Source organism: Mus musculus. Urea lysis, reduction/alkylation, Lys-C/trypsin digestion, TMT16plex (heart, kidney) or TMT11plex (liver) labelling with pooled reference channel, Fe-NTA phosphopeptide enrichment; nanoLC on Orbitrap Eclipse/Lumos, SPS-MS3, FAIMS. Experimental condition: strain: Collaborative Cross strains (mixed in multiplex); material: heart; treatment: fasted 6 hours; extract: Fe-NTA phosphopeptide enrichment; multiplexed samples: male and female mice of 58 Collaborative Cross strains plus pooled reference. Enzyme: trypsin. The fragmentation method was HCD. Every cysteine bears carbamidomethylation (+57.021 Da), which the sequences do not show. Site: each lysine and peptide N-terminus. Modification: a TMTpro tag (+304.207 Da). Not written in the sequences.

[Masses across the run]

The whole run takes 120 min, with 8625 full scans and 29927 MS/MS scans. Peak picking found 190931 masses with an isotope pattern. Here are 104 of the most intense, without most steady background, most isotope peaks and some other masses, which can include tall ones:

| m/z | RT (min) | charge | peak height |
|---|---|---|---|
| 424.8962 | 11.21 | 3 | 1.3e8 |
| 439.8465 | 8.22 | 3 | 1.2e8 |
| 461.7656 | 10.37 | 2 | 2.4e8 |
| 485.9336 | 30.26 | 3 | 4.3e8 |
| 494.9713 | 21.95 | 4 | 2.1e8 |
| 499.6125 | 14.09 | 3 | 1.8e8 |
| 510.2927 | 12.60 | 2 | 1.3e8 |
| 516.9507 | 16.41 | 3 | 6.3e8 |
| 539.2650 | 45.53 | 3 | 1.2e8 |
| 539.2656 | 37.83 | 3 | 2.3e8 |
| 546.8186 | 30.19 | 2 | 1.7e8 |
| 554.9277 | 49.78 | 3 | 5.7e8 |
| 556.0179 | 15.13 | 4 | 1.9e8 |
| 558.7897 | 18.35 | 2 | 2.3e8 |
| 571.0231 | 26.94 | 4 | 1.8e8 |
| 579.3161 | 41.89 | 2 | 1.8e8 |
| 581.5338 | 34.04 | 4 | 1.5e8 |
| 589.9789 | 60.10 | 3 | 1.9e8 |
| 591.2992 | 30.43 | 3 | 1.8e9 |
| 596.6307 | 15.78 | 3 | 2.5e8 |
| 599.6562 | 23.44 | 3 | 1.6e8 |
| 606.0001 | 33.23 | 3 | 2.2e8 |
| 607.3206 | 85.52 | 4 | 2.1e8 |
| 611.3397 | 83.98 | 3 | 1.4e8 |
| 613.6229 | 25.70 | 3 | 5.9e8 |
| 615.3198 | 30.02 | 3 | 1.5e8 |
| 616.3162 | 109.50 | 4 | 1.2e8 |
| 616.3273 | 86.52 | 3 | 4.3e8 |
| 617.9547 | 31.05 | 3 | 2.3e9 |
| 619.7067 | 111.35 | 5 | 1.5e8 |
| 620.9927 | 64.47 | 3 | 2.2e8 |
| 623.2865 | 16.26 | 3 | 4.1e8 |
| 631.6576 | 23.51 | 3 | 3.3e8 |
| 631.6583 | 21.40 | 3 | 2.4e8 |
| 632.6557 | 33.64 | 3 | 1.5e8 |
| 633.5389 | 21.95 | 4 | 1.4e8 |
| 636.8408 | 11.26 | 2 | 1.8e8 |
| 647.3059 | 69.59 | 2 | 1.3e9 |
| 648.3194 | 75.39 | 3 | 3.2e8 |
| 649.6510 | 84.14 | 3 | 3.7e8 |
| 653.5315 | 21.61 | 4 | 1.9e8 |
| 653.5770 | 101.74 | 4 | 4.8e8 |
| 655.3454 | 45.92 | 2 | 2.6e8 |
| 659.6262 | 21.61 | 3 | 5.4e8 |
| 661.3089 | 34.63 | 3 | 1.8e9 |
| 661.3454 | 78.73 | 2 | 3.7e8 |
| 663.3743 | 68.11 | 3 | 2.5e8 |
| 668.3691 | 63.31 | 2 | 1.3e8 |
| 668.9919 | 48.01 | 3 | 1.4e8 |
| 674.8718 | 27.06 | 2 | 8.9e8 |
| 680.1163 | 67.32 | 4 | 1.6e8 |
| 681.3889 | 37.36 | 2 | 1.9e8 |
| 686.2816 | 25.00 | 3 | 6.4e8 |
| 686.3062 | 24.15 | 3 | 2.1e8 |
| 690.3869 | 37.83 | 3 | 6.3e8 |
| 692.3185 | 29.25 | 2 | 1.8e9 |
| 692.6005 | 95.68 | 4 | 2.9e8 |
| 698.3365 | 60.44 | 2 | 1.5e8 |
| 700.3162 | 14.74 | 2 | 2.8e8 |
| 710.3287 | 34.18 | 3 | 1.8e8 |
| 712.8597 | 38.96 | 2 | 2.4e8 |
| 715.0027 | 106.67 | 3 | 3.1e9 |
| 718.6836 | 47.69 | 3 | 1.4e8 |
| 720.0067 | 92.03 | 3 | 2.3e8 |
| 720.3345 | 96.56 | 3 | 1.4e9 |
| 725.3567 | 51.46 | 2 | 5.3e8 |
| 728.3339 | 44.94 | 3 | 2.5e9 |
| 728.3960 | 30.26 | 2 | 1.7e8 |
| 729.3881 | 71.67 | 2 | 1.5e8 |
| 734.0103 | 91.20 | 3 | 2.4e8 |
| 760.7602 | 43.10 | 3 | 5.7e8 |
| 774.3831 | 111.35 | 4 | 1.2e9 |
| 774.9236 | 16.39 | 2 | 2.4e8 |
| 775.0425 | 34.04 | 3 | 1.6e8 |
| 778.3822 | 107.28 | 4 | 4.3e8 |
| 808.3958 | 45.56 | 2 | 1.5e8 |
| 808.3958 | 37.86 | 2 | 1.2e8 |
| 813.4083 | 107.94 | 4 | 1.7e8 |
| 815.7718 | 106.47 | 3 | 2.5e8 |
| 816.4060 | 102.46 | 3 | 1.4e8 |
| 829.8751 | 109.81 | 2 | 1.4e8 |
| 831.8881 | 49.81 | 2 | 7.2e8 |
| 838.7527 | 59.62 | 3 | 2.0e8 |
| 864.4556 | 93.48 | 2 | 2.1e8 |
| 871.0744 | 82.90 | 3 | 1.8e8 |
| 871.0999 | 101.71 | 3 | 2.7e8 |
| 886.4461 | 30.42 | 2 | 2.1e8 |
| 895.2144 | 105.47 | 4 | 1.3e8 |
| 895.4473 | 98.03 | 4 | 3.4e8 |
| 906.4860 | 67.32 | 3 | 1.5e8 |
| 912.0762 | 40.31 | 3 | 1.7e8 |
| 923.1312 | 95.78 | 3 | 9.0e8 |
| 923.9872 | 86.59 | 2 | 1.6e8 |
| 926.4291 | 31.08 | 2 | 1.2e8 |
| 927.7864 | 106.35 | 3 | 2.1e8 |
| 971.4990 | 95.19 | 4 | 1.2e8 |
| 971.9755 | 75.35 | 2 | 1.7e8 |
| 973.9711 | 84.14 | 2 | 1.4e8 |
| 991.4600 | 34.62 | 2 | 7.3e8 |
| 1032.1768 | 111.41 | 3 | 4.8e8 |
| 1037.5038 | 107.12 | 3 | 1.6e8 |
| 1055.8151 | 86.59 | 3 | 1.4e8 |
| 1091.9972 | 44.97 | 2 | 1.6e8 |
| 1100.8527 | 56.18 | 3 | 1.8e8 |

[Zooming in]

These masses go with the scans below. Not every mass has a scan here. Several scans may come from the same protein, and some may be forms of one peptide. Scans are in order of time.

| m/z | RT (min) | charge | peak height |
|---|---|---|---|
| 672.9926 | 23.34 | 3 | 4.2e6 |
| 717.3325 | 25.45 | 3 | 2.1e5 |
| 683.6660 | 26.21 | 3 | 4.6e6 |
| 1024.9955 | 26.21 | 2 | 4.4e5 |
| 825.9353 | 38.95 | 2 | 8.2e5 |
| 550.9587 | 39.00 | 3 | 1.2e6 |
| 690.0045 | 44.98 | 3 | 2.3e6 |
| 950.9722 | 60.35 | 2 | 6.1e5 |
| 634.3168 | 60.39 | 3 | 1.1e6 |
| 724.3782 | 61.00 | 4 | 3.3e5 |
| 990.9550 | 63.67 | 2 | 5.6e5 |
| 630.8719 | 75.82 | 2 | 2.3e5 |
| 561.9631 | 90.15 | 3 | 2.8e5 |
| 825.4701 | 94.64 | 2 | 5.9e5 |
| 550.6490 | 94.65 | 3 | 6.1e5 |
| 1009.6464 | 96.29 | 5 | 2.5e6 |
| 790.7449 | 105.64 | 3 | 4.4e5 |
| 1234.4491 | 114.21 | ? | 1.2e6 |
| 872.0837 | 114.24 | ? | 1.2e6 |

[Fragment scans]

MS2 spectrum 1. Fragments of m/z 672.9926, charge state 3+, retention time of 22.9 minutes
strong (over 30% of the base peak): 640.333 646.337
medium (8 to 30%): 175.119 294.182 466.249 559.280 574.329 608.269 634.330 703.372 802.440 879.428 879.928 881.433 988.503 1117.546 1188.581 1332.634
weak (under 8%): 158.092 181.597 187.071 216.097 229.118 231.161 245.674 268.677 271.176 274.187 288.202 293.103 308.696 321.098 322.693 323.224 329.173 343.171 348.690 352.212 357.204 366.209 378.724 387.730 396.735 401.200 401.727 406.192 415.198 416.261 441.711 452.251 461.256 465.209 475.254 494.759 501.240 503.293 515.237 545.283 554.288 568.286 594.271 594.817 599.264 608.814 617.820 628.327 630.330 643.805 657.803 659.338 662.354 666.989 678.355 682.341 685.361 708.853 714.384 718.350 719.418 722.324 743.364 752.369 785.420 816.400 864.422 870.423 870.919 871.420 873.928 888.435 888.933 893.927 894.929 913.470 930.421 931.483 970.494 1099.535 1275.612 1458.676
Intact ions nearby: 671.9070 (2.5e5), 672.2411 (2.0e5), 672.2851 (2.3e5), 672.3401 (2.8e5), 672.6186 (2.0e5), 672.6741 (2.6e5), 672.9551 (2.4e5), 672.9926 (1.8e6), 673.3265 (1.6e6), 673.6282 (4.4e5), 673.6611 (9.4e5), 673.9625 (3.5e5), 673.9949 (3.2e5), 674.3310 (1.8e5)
Fragment ions: 158.09 [y1-NH3]; 175.12 [y1]; 187.07 [int(EG)]; 216.10 [int(SQ)]; 229.12 [int(EV)]; 231.16 [b1 2+]; 271.18 [y2-NH3]; 288.20 [y2]; 294.18 [b3-H3PO4 2+]; 322.69 [b4-H3PO4 2+]; 343.17 [b3 2+]; 366.21 [b5-H3PO4 2+]; 401.73 [y7 2+]; 406.19 [b5-H2O 2+]; 415.20 [b5 2+]; 416.26 [y3]; 441.71 [b6-H2O 2+]; 466.25 [y8 2+]; 494.76 [y9 2+]; 503.29 [y4]; 515.24 [b7 2+]; 559.28 [y10 2+]; 574.33 [y5]; 599.26 [b9-H2O 2+]; 608.27 [b9 2+]; 608.81 [b10-H3PO4 2+]; 640.33 [precursor-H3PO4 3+]; 657.80 [b10 2+]; 666.99 [precursor-H2O 3+]; 685.36 [y6-H2O]; 703.37 [y6]; 708.85 [b12-H3PO4 2+]; 722.32 [b11 2+]; 752.37 [b13-H3PO4 2+]; 785.42 [y7-NH3]; 802.44 [y7]; 816.40 [b14-H3PO4 2+]; 913.47 [y8-H2O]; 931.48 [y8]; 970.49 [y9-H2O]; 988.50 [y9]; 1099.54 [y10-H2O]; 1117.55 [y10]; 1188.58 [y11]; 1275.61 [y12]; 1332.63 [y13]; 1458.68 [y15-H3PO4]
Top hit: RGS[Phospho]GSAEGEVEASQLR
Estimated confidence: 99%
Protein: Transmembrane protein 40 (Tmem40, Q4FJU9)

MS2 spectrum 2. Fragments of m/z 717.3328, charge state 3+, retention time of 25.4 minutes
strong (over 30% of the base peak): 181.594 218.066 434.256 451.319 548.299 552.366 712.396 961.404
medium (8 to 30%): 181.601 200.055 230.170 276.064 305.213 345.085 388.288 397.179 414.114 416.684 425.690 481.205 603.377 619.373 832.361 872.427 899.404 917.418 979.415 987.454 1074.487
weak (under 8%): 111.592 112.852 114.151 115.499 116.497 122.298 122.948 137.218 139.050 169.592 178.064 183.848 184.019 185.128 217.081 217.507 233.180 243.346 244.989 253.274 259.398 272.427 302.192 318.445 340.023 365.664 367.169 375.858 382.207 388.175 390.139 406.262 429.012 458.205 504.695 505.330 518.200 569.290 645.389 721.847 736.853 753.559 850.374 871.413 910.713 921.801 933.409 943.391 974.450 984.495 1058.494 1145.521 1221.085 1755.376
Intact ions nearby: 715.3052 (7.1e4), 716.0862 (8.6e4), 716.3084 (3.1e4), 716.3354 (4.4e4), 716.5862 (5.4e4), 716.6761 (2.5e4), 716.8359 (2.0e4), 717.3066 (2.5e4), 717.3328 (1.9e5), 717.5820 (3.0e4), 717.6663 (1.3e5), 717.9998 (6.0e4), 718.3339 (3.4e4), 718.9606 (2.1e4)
Fragment ions: 305.21 [tag ion]; 406.26 [a1]; 434.26 [b1]; 451.32 [y1]; 548.30 [b2]; 552.37 [y2]; 712.40 [y3]; 872.43 [y4]; 987.45 [y5]; 1058.49 [y6]; 1074.49 [precursor 2+]
Top hit: ENY[Phospho]GELADCCTK via the M+2 peak
Estimated confidence: 90%
Protein: Albumin (Alb, P07724)

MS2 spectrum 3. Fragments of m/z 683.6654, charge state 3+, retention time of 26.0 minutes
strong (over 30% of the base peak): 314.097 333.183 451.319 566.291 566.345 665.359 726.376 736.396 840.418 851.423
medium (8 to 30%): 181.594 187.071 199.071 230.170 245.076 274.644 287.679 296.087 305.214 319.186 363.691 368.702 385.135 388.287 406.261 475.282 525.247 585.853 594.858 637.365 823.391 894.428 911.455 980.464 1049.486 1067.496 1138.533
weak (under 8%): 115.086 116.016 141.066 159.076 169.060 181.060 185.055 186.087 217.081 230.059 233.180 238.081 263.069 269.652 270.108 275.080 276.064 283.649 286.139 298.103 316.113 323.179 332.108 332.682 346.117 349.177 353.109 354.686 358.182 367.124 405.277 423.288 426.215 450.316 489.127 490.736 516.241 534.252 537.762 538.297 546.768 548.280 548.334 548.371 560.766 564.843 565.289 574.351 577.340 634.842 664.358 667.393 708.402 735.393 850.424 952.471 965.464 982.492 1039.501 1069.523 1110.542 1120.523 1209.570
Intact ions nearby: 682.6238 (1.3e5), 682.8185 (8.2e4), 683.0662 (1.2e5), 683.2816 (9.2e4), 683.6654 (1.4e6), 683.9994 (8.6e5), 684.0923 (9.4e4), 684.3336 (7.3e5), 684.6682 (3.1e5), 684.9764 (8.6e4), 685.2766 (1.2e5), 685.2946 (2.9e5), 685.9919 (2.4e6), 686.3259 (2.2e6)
Fragment ions: 141.07 [int(SA-H2O)]; 159.08 [int(SA)]; 186.09 [int(AN)]; 187.07 [int(AD)]; 199.07 [int(ES-H2O)]; 217.08 [int(ES)]; 245.08 [int(DE)]; 275.08 [int(NC)]; 276.06 [int(CD)]; 286.14 [int(VAD)]; 298.10 [int(ADE-H2O)]; 305.21 [tag ion]; 314.10 [int(DES-H2O)]; 316.11 [int(ADE)]; 332.11 [int(DES)]; 346.12 [int(ANC)]; 354.69 [y3-H2O 2+]; 363.69 [y3 2+]; 406.26 [b1]; 451.32 [y1]; 538.30 [a2]; 548.28 [b2-H2O]; 548.33 [y2-H2O]; 566.29 [b2]; 566.35 [y2]; 637.37 [a3]; 665.36 [b3]; 708.40 [a4]; 726.38 [y3]; 736.40 [b4]; 823.39 [y4-NH3]; 840.42 [y4]; 851.42 [b5]; 894.43 [y5-NH3]; 911.46 [y5]; 952.47 [a6]; 965.46 [y6-NH3]; 980.46 [b6]; 982.49 [y6]; 1039.50 [a7]; 1049.49 [b7-H2O]; 1067.50 [b7]; 1069.52 [y7]; 1110.54 [a8]; 1120.52 [b8-H2O]; 1138.53 [b8]; 1209.57 [b9]
Top hit: TCVADESAANCDK
Estimated confidence: 99%
Protein: Albumin (Alb, P07724)

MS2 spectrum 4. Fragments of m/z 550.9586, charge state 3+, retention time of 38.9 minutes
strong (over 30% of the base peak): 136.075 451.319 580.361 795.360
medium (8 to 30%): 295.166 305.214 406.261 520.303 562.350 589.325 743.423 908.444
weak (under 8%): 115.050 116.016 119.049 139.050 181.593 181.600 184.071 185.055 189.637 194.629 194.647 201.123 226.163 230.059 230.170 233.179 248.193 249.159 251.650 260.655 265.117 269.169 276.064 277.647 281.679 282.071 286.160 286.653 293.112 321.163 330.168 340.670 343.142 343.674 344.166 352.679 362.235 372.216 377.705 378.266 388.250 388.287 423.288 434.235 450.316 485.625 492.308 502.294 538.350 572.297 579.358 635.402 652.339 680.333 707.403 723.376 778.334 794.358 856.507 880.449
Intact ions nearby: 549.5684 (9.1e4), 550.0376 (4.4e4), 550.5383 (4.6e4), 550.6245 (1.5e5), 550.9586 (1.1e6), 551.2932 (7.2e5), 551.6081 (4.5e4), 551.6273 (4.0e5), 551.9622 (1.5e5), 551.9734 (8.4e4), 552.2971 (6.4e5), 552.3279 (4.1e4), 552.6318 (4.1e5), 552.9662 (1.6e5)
Fragment ions: 136.08 [immonium Y]; 226.16 [y1 2+]; 265.12 [int(YE-CO)]; 276.06 [int(CD)]; 281.68 [y2-H2O 2+]; 293.11 [int(YE)]; 305.21 [tag ion]; 372.22 [y3 2+]; 378.27 [a1]; 406.26 [b1]; 451.32 [y1]; 492.31 [a2]; 502.29 [b2-H2O]; 520.30 [b2]; 562.35 [y2-H2O]; 580.36 [y2]; 652.34 [a3]; 680.33 [b3]; 743.42 [y3]; 778.33 [b4-NH3]; 795.36 [b4]; 856.51 [y4]; 880.45 [a5]; 908.44 [b5]
Top hit: TNCDLYEK
Estimated confidence: 99%
Protein: Albumin (Alb, P07724)

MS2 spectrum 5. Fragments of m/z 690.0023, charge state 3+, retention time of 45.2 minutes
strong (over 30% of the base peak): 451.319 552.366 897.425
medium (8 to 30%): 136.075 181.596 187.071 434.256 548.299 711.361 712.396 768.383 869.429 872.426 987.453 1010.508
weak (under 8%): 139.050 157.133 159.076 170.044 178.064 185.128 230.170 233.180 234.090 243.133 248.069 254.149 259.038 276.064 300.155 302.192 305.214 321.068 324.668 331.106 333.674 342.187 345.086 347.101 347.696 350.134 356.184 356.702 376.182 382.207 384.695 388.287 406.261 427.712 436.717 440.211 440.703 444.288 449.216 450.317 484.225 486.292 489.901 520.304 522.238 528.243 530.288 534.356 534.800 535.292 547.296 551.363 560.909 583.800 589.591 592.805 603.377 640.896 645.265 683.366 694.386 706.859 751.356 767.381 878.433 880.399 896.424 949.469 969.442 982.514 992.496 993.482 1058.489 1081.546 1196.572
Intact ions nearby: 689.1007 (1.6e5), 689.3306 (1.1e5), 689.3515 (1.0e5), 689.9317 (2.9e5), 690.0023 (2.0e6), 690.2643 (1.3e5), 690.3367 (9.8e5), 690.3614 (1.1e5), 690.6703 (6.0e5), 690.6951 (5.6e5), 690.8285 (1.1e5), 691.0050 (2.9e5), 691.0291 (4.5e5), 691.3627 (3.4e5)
Fragment ions: 136.08 [immonium Y]; 157.13 [int(LA-CO)]; 159.08 [int(GE-CO)]; 185.13 [int(LA)]; 187.07 [int(GE)]; 243.13 [int(EL)]; 248.07 [int(DC-CO)]; 276.06 [int(DC)]; 300.16 [int(GEL)]; 305.21 [tag ion]; 321.07 [int(CC)]; 347.10 [int(ADC)]; 347.70 [y3-H2O 2+]; 350.13 [int(YGE)]; 356.70 [y3 2+]; 406.26 [a1]; 427.71 [y4-H2O 2+]; 434.26 [b1]; 436.72 [y4 2+]; 451.32 [y1]; 520.30 [a2]; 530.29 [b2-H2O]; 534.36 [y2-H2O]; 548.30 [b2]; 552.37 [y2]; 683.37 [a3]; 694.39 [y3-H2O]; 711.36 [b3]; 712.40 [y3]; 751.36 [b4-NH3]; 768.38 [b4]; 869.43 [a5]; 872.43 [y4]; 880.40 [b5-NH3]; 897.43 [b5]; 969.44 [y5-H2O]; 982.51 [a6]; 987.45 [y5]; 992.50 [b6-H2O]; 993.48 [b6-NH3]; 1010.51 [b6]; 1058.49 [y6]; 1081.55 [b7]; 1196.57 [b8]
Top hit: ENYGELADCCTK
Estimated confidence: 99%
Protein: Albumin (Alb, P07724)

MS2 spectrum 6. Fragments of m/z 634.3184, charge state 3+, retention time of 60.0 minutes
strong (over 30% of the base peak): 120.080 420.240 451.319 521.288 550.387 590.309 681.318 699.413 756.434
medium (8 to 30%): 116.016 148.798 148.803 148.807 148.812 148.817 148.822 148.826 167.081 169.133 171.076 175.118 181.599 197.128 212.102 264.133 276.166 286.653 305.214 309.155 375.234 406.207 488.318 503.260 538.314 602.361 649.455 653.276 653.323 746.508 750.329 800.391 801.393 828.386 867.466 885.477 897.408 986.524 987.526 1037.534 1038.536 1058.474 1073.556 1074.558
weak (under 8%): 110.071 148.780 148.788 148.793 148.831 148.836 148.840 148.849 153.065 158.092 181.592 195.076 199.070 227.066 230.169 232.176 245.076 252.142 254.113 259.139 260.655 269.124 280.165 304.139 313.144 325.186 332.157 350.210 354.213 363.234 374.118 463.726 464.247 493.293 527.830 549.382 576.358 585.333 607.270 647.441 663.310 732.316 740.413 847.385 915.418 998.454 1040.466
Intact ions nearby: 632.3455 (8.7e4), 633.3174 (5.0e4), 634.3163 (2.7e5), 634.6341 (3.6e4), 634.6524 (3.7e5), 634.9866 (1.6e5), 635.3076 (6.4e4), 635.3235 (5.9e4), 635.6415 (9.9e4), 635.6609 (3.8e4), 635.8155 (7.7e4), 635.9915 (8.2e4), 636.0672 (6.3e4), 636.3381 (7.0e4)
Fragment ions: 120.08 [immonium F]; 158.09 [y1-NH3]; 175.12 [y1]; 212.10 [int(PN)]; 259.14 [y2-NH3]; 269.12 [int(GPN)]; 276.17 [y2]; 305.21 [tag ion]; 325.19 [int(PNL)]; 350.21 [y6 2+]; 375.23 [y3]; 420.24 [b1]; 488.32 [y4]; 493.29 [a2]; 521.29 [b2]; 585.33 [y5-NH3]; 602.36 [y5]; 653.32 [a3]; 663.31 [b3-H2O]; 681.32 [b3]; 699.41 [y6]; 756.43 [y7]; 800.39 [a4]; 828.39 [b4]; 867.47 [y8-H2O]; 885.48 [y8]; 897.41 [b5-H2O]; 915.42 [b5]; 986.52 [y9]; 987.53 [y9 M+1]; 998.45 [b6-H2O]; 1073.56 [y10]
Top hit: DTCFSTEGPNLVTR
Estimated confidence: 99%
Protein: Albumin (Alb, P07724)

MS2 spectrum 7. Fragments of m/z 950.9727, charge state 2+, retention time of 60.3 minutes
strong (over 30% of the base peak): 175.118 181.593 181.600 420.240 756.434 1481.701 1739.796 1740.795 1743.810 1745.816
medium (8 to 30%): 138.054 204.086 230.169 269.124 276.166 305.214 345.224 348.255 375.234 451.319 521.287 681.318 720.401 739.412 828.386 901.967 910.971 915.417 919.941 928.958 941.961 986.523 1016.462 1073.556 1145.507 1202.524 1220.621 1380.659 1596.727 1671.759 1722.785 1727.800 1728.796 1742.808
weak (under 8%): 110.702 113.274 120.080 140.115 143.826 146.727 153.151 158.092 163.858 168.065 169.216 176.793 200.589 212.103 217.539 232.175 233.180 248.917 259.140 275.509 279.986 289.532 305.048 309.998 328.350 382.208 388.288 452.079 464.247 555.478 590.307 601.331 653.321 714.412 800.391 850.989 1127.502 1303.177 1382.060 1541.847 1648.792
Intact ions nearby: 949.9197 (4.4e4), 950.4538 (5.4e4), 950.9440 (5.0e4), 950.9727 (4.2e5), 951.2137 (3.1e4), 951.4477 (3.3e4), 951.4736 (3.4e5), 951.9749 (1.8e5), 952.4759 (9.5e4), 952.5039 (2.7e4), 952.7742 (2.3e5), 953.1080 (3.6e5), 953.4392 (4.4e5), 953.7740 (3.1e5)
Same neutral mass as scan 6, in a different charge state and at about the same time. Shared peaks include scan 6's b4, b5, y1, y2, y3, y7, y9 and y10.
Fragment ions: 120.08 [immonium F]; 158.09 [y1-NH3]; 175.12 [y1]; 259.14 [y2-NH3]; 269.12 [int(GPN)]; 276.17 [y2]; 305.21 [tag ion]; 375.23 [y3]; 382.21 [int(GPNL)]; 420.24 [b1]; 521.29 [b2]; 653.32 [a3]; 681.32 [b3]; 739.41 [y7-NH3]; 756.43 [y7]; 800.39 [a4]; 828.39 [b4]; 915.42 [b5]; 941.96 [precursor-H2O 2+]; 986.52 [y9]; 1016.46 [b6]; 1073.56 [y10]; 1127.50 [b7-H2O]; 1145.51 [b7]; 1202.52 [b8]; 1220.62 [y11]; 1380.66 [y12]; 1481.70 [y13]
Top hit: DTCFSTEGPNLVTR
Estimated confidence: 99%
Protein: Albumin (Alb, P07724)

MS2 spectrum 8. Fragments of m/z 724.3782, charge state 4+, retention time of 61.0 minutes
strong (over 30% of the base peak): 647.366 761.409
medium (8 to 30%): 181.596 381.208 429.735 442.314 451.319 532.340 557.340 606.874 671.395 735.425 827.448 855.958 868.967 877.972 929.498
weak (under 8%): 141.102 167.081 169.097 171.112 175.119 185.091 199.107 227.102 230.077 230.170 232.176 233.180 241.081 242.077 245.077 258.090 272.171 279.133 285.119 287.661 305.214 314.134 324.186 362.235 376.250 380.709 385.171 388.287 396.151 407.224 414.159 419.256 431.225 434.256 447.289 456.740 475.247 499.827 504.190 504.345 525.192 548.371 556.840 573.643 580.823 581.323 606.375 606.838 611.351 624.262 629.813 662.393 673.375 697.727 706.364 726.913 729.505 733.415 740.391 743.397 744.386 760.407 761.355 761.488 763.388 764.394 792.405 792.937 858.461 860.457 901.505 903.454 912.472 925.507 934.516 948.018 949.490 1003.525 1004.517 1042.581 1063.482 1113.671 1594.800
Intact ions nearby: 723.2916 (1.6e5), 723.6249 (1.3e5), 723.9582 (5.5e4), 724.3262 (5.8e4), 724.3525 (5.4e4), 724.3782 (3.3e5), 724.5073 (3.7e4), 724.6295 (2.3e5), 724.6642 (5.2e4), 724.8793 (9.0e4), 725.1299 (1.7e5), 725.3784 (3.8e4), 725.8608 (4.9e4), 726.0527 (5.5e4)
Fragment ions: 141.10 [int(PA-CO)]; 169.10 [int(PA)]; 171.11 [int(GI)]; 230.08 [int(DN)]; 305.21 [tag ion]; 362.24 [b1]; 419.26 [b2]; 442.31 [y2 2+]; 451.32 [y1]; 499.83 [y3 2+]; 504.35 [a3]; 532.34 [b3]; 557.34 [y4 2+]; 606.87 [y5 2+]; 647.37 [b4]; 662.39 [y6-H2O 2+]; 671.40 [y6 2+]; 726.91 [y7-NH3 2+]; 733.42 [a5]; 735.43 [y7 2+]; 743.40 [b5-H2O]; 744.39 [b5-NH3]; 761.41 [b5]; 792.94 [y8 2+]; 827.45 [y9-H3PO4 2+]; 858.46 [b6]; 877.97 [y10-H3PO4 2+]; 901.51 [a7]; 912.47 [b7-NH3]; 929.50 [b7]; 934.52 [y11-H3PO4 2+]; 1042.58 [b8]; 1113.67 [y4]
Top hit: GGIDNPAITS[Phospho]DQEVDDKK
Estimated confidence: 95%
Protein: Rho GTPase-activating protein 5 (Arhgap5, P97393)

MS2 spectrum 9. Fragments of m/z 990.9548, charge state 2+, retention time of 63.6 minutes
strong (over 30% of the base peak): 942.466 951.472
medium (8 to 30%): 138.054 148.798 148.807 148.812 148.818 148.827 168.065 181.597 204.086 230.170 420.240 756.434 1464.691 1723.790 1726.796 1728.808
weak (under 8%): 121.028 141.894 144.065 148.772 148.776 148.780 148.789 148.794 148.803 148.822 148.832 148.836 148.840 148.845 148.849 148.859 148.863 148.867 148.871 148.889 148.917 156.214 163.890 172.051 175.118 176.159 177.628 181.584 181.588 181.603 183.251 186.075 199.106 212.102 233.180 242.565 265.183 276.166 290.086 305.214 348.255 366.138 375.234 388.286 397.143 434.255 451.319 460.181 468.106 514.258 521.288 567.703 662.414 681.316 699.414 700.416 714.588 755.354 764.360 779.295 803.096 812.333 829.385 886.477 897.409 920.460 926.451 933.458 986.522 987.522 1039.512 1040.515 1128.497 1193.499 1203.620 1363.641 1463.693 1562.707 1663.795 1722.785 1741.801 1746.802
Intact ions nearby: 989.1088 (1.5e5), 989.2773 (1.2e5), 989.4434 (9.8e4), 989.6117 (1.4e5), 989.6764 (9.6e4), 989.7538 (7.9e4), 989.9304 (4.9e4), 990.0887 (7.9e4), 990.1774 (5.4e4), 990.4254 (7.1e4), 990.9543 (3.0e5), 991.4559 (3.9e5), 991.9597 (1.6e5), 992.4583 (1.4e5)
Relative to scan 6, the neutral mass is about 79.96 Da heavier. The peaks in common include that scan's b2, b3, y1, y2, y3, y6, y7 and y9.
Fragment ions: 175.12 [y1]; 276.17 [y2]; 305.21 [tag ion]; 375.23 [y3]; 420.24 [b1]; 521.29 [b2]; 681.32 [b3]; 699.41 [y6]; 756.43 [y7]; 897.41 [b5-H3PO4]; 986.52 [y9]; 987.52 [y9 M+1]; 1463.69 [y13-H3PO4]
Top hit: DTCFS[Phospho]TEGPNLVTR
Estimated confidence: 90%
Protein: Albumin (Alb, P07724)

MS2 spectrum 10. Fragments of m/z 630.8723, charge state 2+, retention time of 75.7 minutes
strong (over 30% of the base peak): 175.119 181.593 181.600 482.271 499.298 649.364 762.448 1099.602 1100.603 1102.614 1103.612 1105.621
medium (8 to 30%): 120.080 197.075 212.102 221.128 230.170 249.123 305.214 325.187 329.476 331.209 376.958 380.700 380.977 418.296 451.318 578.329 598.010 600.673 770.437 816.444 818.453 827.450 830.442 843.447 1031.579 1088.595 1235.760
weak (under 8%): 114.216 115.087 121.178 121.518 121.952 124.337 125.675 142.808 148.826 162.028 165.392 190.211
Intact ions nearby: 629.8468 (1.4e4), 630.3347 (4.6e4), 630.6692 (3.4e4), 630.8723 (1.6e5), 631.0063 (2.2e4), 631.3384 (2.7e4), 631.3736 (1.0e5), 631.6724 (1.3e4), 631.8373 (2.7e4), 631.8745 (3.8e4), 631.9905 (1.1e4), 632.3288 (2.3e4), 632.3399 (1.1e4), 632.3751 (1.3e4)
Fragment ions: 175.12 [y1]; 305.21 [tag ion]; 325.19 [int(IPN)]; 418.30 [b1]; 482.27 [y4-NH3]; 499.30 [y4]; 578.33 [b2]; 649.36 [b3]; 762.45 [b4]; 843.45 [y7]
Top hit: LCAIPNLR
Estimated confidence: 75%
Protein: Albumin (Alb, P07724), if the peptide is right

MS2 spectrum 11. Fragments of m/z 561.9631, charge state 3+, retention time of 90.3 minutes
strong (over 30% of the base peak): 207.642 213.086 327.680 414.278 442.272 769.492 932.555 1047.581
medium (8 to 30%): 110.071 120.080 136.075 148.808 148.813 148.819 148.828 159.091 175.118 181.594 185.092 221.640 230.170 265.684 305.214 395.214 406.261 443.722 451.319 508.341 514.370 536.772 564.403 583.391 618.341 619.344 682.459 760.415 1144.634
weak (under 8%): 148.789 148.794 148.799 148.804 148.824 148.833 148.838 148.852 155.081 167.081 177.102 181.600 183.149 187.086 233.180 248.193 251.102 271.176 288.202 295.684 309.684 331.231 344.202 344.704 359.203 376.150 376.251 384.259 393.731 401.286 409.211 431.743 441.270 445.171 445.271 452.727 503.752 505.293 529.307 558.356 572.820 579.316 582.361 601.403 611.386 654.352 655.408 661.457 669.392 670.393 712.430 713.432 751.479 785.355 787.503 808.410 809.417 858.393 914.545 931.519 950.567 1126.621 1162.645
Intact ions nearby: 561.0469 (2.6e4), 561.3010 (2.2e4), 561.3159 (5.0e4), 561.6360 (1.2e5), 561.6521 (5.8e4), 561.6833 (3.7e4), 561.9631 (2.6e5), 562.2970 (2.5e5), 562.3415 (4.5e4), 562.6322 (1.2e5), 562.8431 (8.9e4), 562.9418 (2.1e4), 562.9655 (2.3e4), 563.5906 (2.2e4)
Fragment ions: 110.07 [immonium H]; 136.08 [immonium Y]; 175.12 [y1]; 185.09 [int(PD-CO)]; 213.09 [int(PD)]; 221.64 [b1 2+]; 251.10 [int(YS)]; 271.18 [y2-NH3]; 288.20 [y2]; 305.21 [tag ion]; 327.68 [b3 2+]; 376.15 [int(PDY)]; 384.26 [y3-NH3]; 401.29 [y3]; 409.21 [b4 2+]; 414.28 [a1]; 442.27 [b1]; 443.72 [b5-H2O 2+]; 452.73 [b5 2+]; 514.37 [y4]; 529.31 [precursor-H3PO4 3+]; 536.77 [b7-H3PO4 2+]; 572.82 [y10-H3PO4 2+]; 583.39 [y5-H3PO4]; 654.35 [b3]; 682.46 [y6-H3PO4]; 769.49 [y7-H3PO4]; 932.56 [y8-H3PO4]; 1047.58 [y9-H3PO4]; 1144.63 [y10-H3PO4]
Top hit: HPDYSVS[Phospho]LLLR
Estimated confidence: 90%
Close rivals: HPDYS[Phospho]VSLLLR (prob. 5%)
Protein: Albumin (Alb, P07724)

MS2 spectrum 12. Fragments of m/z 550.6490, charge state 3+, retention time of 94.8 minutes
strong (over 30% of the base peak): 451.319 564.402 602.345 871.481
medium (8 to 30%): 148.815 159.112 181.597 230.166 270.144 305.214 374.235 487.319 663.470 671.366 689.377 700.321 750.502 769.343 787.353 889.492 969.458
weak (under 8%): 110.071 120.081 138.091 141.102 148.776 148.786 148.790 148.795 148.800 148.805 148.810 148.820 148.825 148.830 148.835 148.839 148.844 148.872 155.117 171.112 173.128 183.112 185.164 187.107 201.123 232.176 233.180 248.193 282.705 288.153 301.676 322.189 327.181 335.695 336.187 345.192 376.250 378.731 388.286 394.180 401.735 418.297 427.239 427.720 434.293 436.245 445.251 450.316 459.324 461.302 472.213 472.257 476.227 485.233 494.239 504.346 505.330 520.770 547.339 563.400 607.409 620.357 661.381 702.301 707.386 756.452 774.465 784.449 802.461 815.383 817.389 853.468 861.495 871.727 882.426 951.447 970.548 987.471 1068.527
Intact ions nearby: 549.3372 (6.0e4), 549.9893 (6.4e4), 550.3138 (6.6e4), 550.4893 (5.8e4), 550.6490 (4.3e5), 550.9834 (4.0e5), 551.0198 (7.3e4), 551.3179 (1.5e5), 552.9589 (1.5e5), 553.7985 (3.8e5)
Fragment ions: 159.11 [int(SV-CO)]; 173.13 [int(SL-CO)]; 183.11 [int(SL-H2O)]; 187.11 [int(SV)]; 201.12 [int(SL)]; 270.14 [int(SLS-H2O)]; 282.71 [y2 2+]; 288.15 [int(SLS)]; 305.21 [tag ion]; 434.29 [y1-NH3]; 451.32 [y1]; 472.21 [b1]; 487.32 [b2-H3PO4]; 564.40 [y2]; 602.35 [b3-H3PO4]; 663.47 [y3]; 689.38 [b4-H3PO4]; 700.32 [b3]; 750.50 [y4]; 769.34 [b4-H2O]; 787.35 [b4]; 802.46 [b5-H3PO4]; 882.43 [b5-H2O]; 889.49 [b6-H3PO4]; 969.46 [b6-H2O]; 987.47 [b6]; 1068.53 [b7-H2O]
Top hit: S[Phospho]IDSLSVLK
Estimated confidence: 99%
Protein: Spermatogenesis associated 13 (Spata13, E9Q3I3)

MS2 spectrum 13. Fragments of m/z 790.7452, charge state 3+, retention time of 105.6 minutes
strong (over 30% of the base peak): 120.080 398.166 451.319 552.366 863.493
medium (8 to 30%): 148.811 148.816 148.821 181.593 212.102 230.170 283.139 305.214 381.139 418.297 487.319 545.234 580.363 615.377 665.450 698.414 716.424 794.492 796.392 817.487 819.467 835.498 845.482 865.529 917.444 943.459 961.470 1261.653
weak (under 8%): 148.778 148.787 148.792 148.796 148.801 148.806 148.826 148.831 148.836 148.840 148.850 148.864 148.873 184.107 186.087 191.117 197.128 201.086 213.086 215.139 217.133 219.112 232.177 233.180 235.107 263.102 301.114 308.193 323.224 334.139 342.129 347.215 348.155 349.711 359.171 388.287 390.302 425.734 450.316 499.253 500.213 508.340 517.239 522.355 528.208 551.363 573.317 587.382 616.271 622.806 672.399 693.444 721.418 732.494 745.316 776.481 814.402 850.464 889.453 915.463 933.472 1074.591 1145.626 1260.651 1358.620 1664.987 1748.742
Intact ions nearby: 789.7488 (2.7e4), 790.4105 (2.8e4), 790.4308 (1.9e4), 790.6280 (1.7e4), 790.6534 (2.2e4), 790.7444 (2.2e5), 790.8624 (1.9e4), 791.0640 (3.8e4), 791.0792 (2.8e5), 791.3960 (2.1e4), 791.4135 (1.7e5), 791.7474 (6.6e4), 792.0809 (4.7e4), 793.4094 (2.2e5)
Fragment ions: 120.08 [immonium F]; 184.11 [int(PN-CO)]; 186.09 [int(NA)]; 191.12 [int(FA-CO)]; 197.13 [int(IT-H2O)]; 201.09 [int(AE)]; 212.10 [int(PN)]; 215.14 [int(IT)]; 219.11 [int(FA)]; 235.11 [int(DF-CO)]; 263.10 [int(DF)]; 283.14 [int(PNA)]; 301.11 [int(NAD)]; 305.21 [tag ion]; 334.14 [int(ADF)]; 348.16 [int(FAE)]; 359.17 [int(FPN)]; 390.30 [a1]; 398.17 [int(PNAD)]; 418.30 [b1]; 451.32 [y1]; 487.32 [b2-H3PO4]; 545.23 [int(PNADF)]; 552.37 [y2]; 615.38 [b3-H3PO4]; 616.27 [int(PNADFA)]; 665.45 [y3]; 716.42 [b4-H3PO4]; 776.48 [y4-H2O]; 794.49 [y4]; 796.39 [b4-H2O]; 814.40 [b4]; 863.49 [b5-H3PO4]; 865.53 [y5]; 933.47 [a5]; 943.46 [b5-H2O]; 961.47 [b5]; 1074.59 [b7-H3PO4]; 1145.63 [b8-H3PO4]; 1260.65 [b9-H3PO4]; 1358.62 [b9]
Top hit: LS[Phospho]QTFPNADFAEITK
Estimated confidence: 99%
Protein: Albumin (Alb, P07724)

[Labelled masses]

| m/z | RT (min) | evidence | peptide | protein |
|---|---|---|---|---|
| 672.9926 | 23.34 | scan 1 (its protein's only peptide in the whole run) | RGS[Phospho]GSAEGEVEASQLR | Tmem40 (rests on one peptide) |
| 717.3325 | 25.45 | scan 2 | ENY[Phospho]GELADCCTK via the M+2 peak | Alb |
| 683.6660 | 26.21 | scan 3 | TCVADESAANCDK | Alb |
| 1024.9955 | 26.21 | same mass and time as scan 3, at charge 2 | TCVADESAANCDK | Alb |
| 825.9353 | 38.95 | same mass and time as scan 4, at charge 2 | TNCDLYEK | Alb |
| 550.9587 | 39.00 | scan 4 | TNCDLYEK | Alb |
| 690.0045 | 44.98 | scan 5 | ENYGELADCCTK | Alb |
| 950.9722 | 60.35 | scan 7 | DTCFSTEGPNLVTR | Alb |
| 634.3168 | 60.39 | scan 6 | DTCFSTEGPNLVTR | Alb |
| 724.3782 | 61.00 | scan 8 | GGIDNPAITS[Phospho]DQEVDDKK | Arhgap5 |
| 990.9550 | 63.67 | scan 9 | DTCFS[Phospho]TEGPNLVTR | Alb |
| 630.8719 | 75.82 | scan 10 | LCAIPNLR (uncertain) | Alb, if the peptide is right |
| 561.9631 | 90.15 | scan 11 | HPDYSVS[Phospho]LLLR (site uncertain) | Alb |
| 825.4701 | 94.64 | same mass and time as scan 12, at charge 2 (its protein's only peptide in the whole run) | S[Phospho]IDSLSVLK | Spata13 (rests on one peptide) |
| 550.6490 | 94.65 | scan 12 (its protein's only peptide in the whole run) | S[Phospho]IDSLSVLK | Spata13 (rests on one peptide) |
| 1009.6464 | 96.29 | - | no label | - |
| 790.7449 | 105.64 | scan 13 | LS[Phospho]QTFPNADFAEITK | Alb |
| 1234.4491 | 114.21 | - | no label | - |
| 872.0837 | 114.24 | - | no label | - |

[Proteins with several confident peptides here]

- Scans 2, 3, 4, 5, 6, 7, 9, 11 and 13: 6 peptides of Albumin (Alb, P07724). These scans cover residues 76-88, 106-117, 243-257, 362-372, 414-421 and 589-602 of its 608 residues. Scan 10 may belong here too.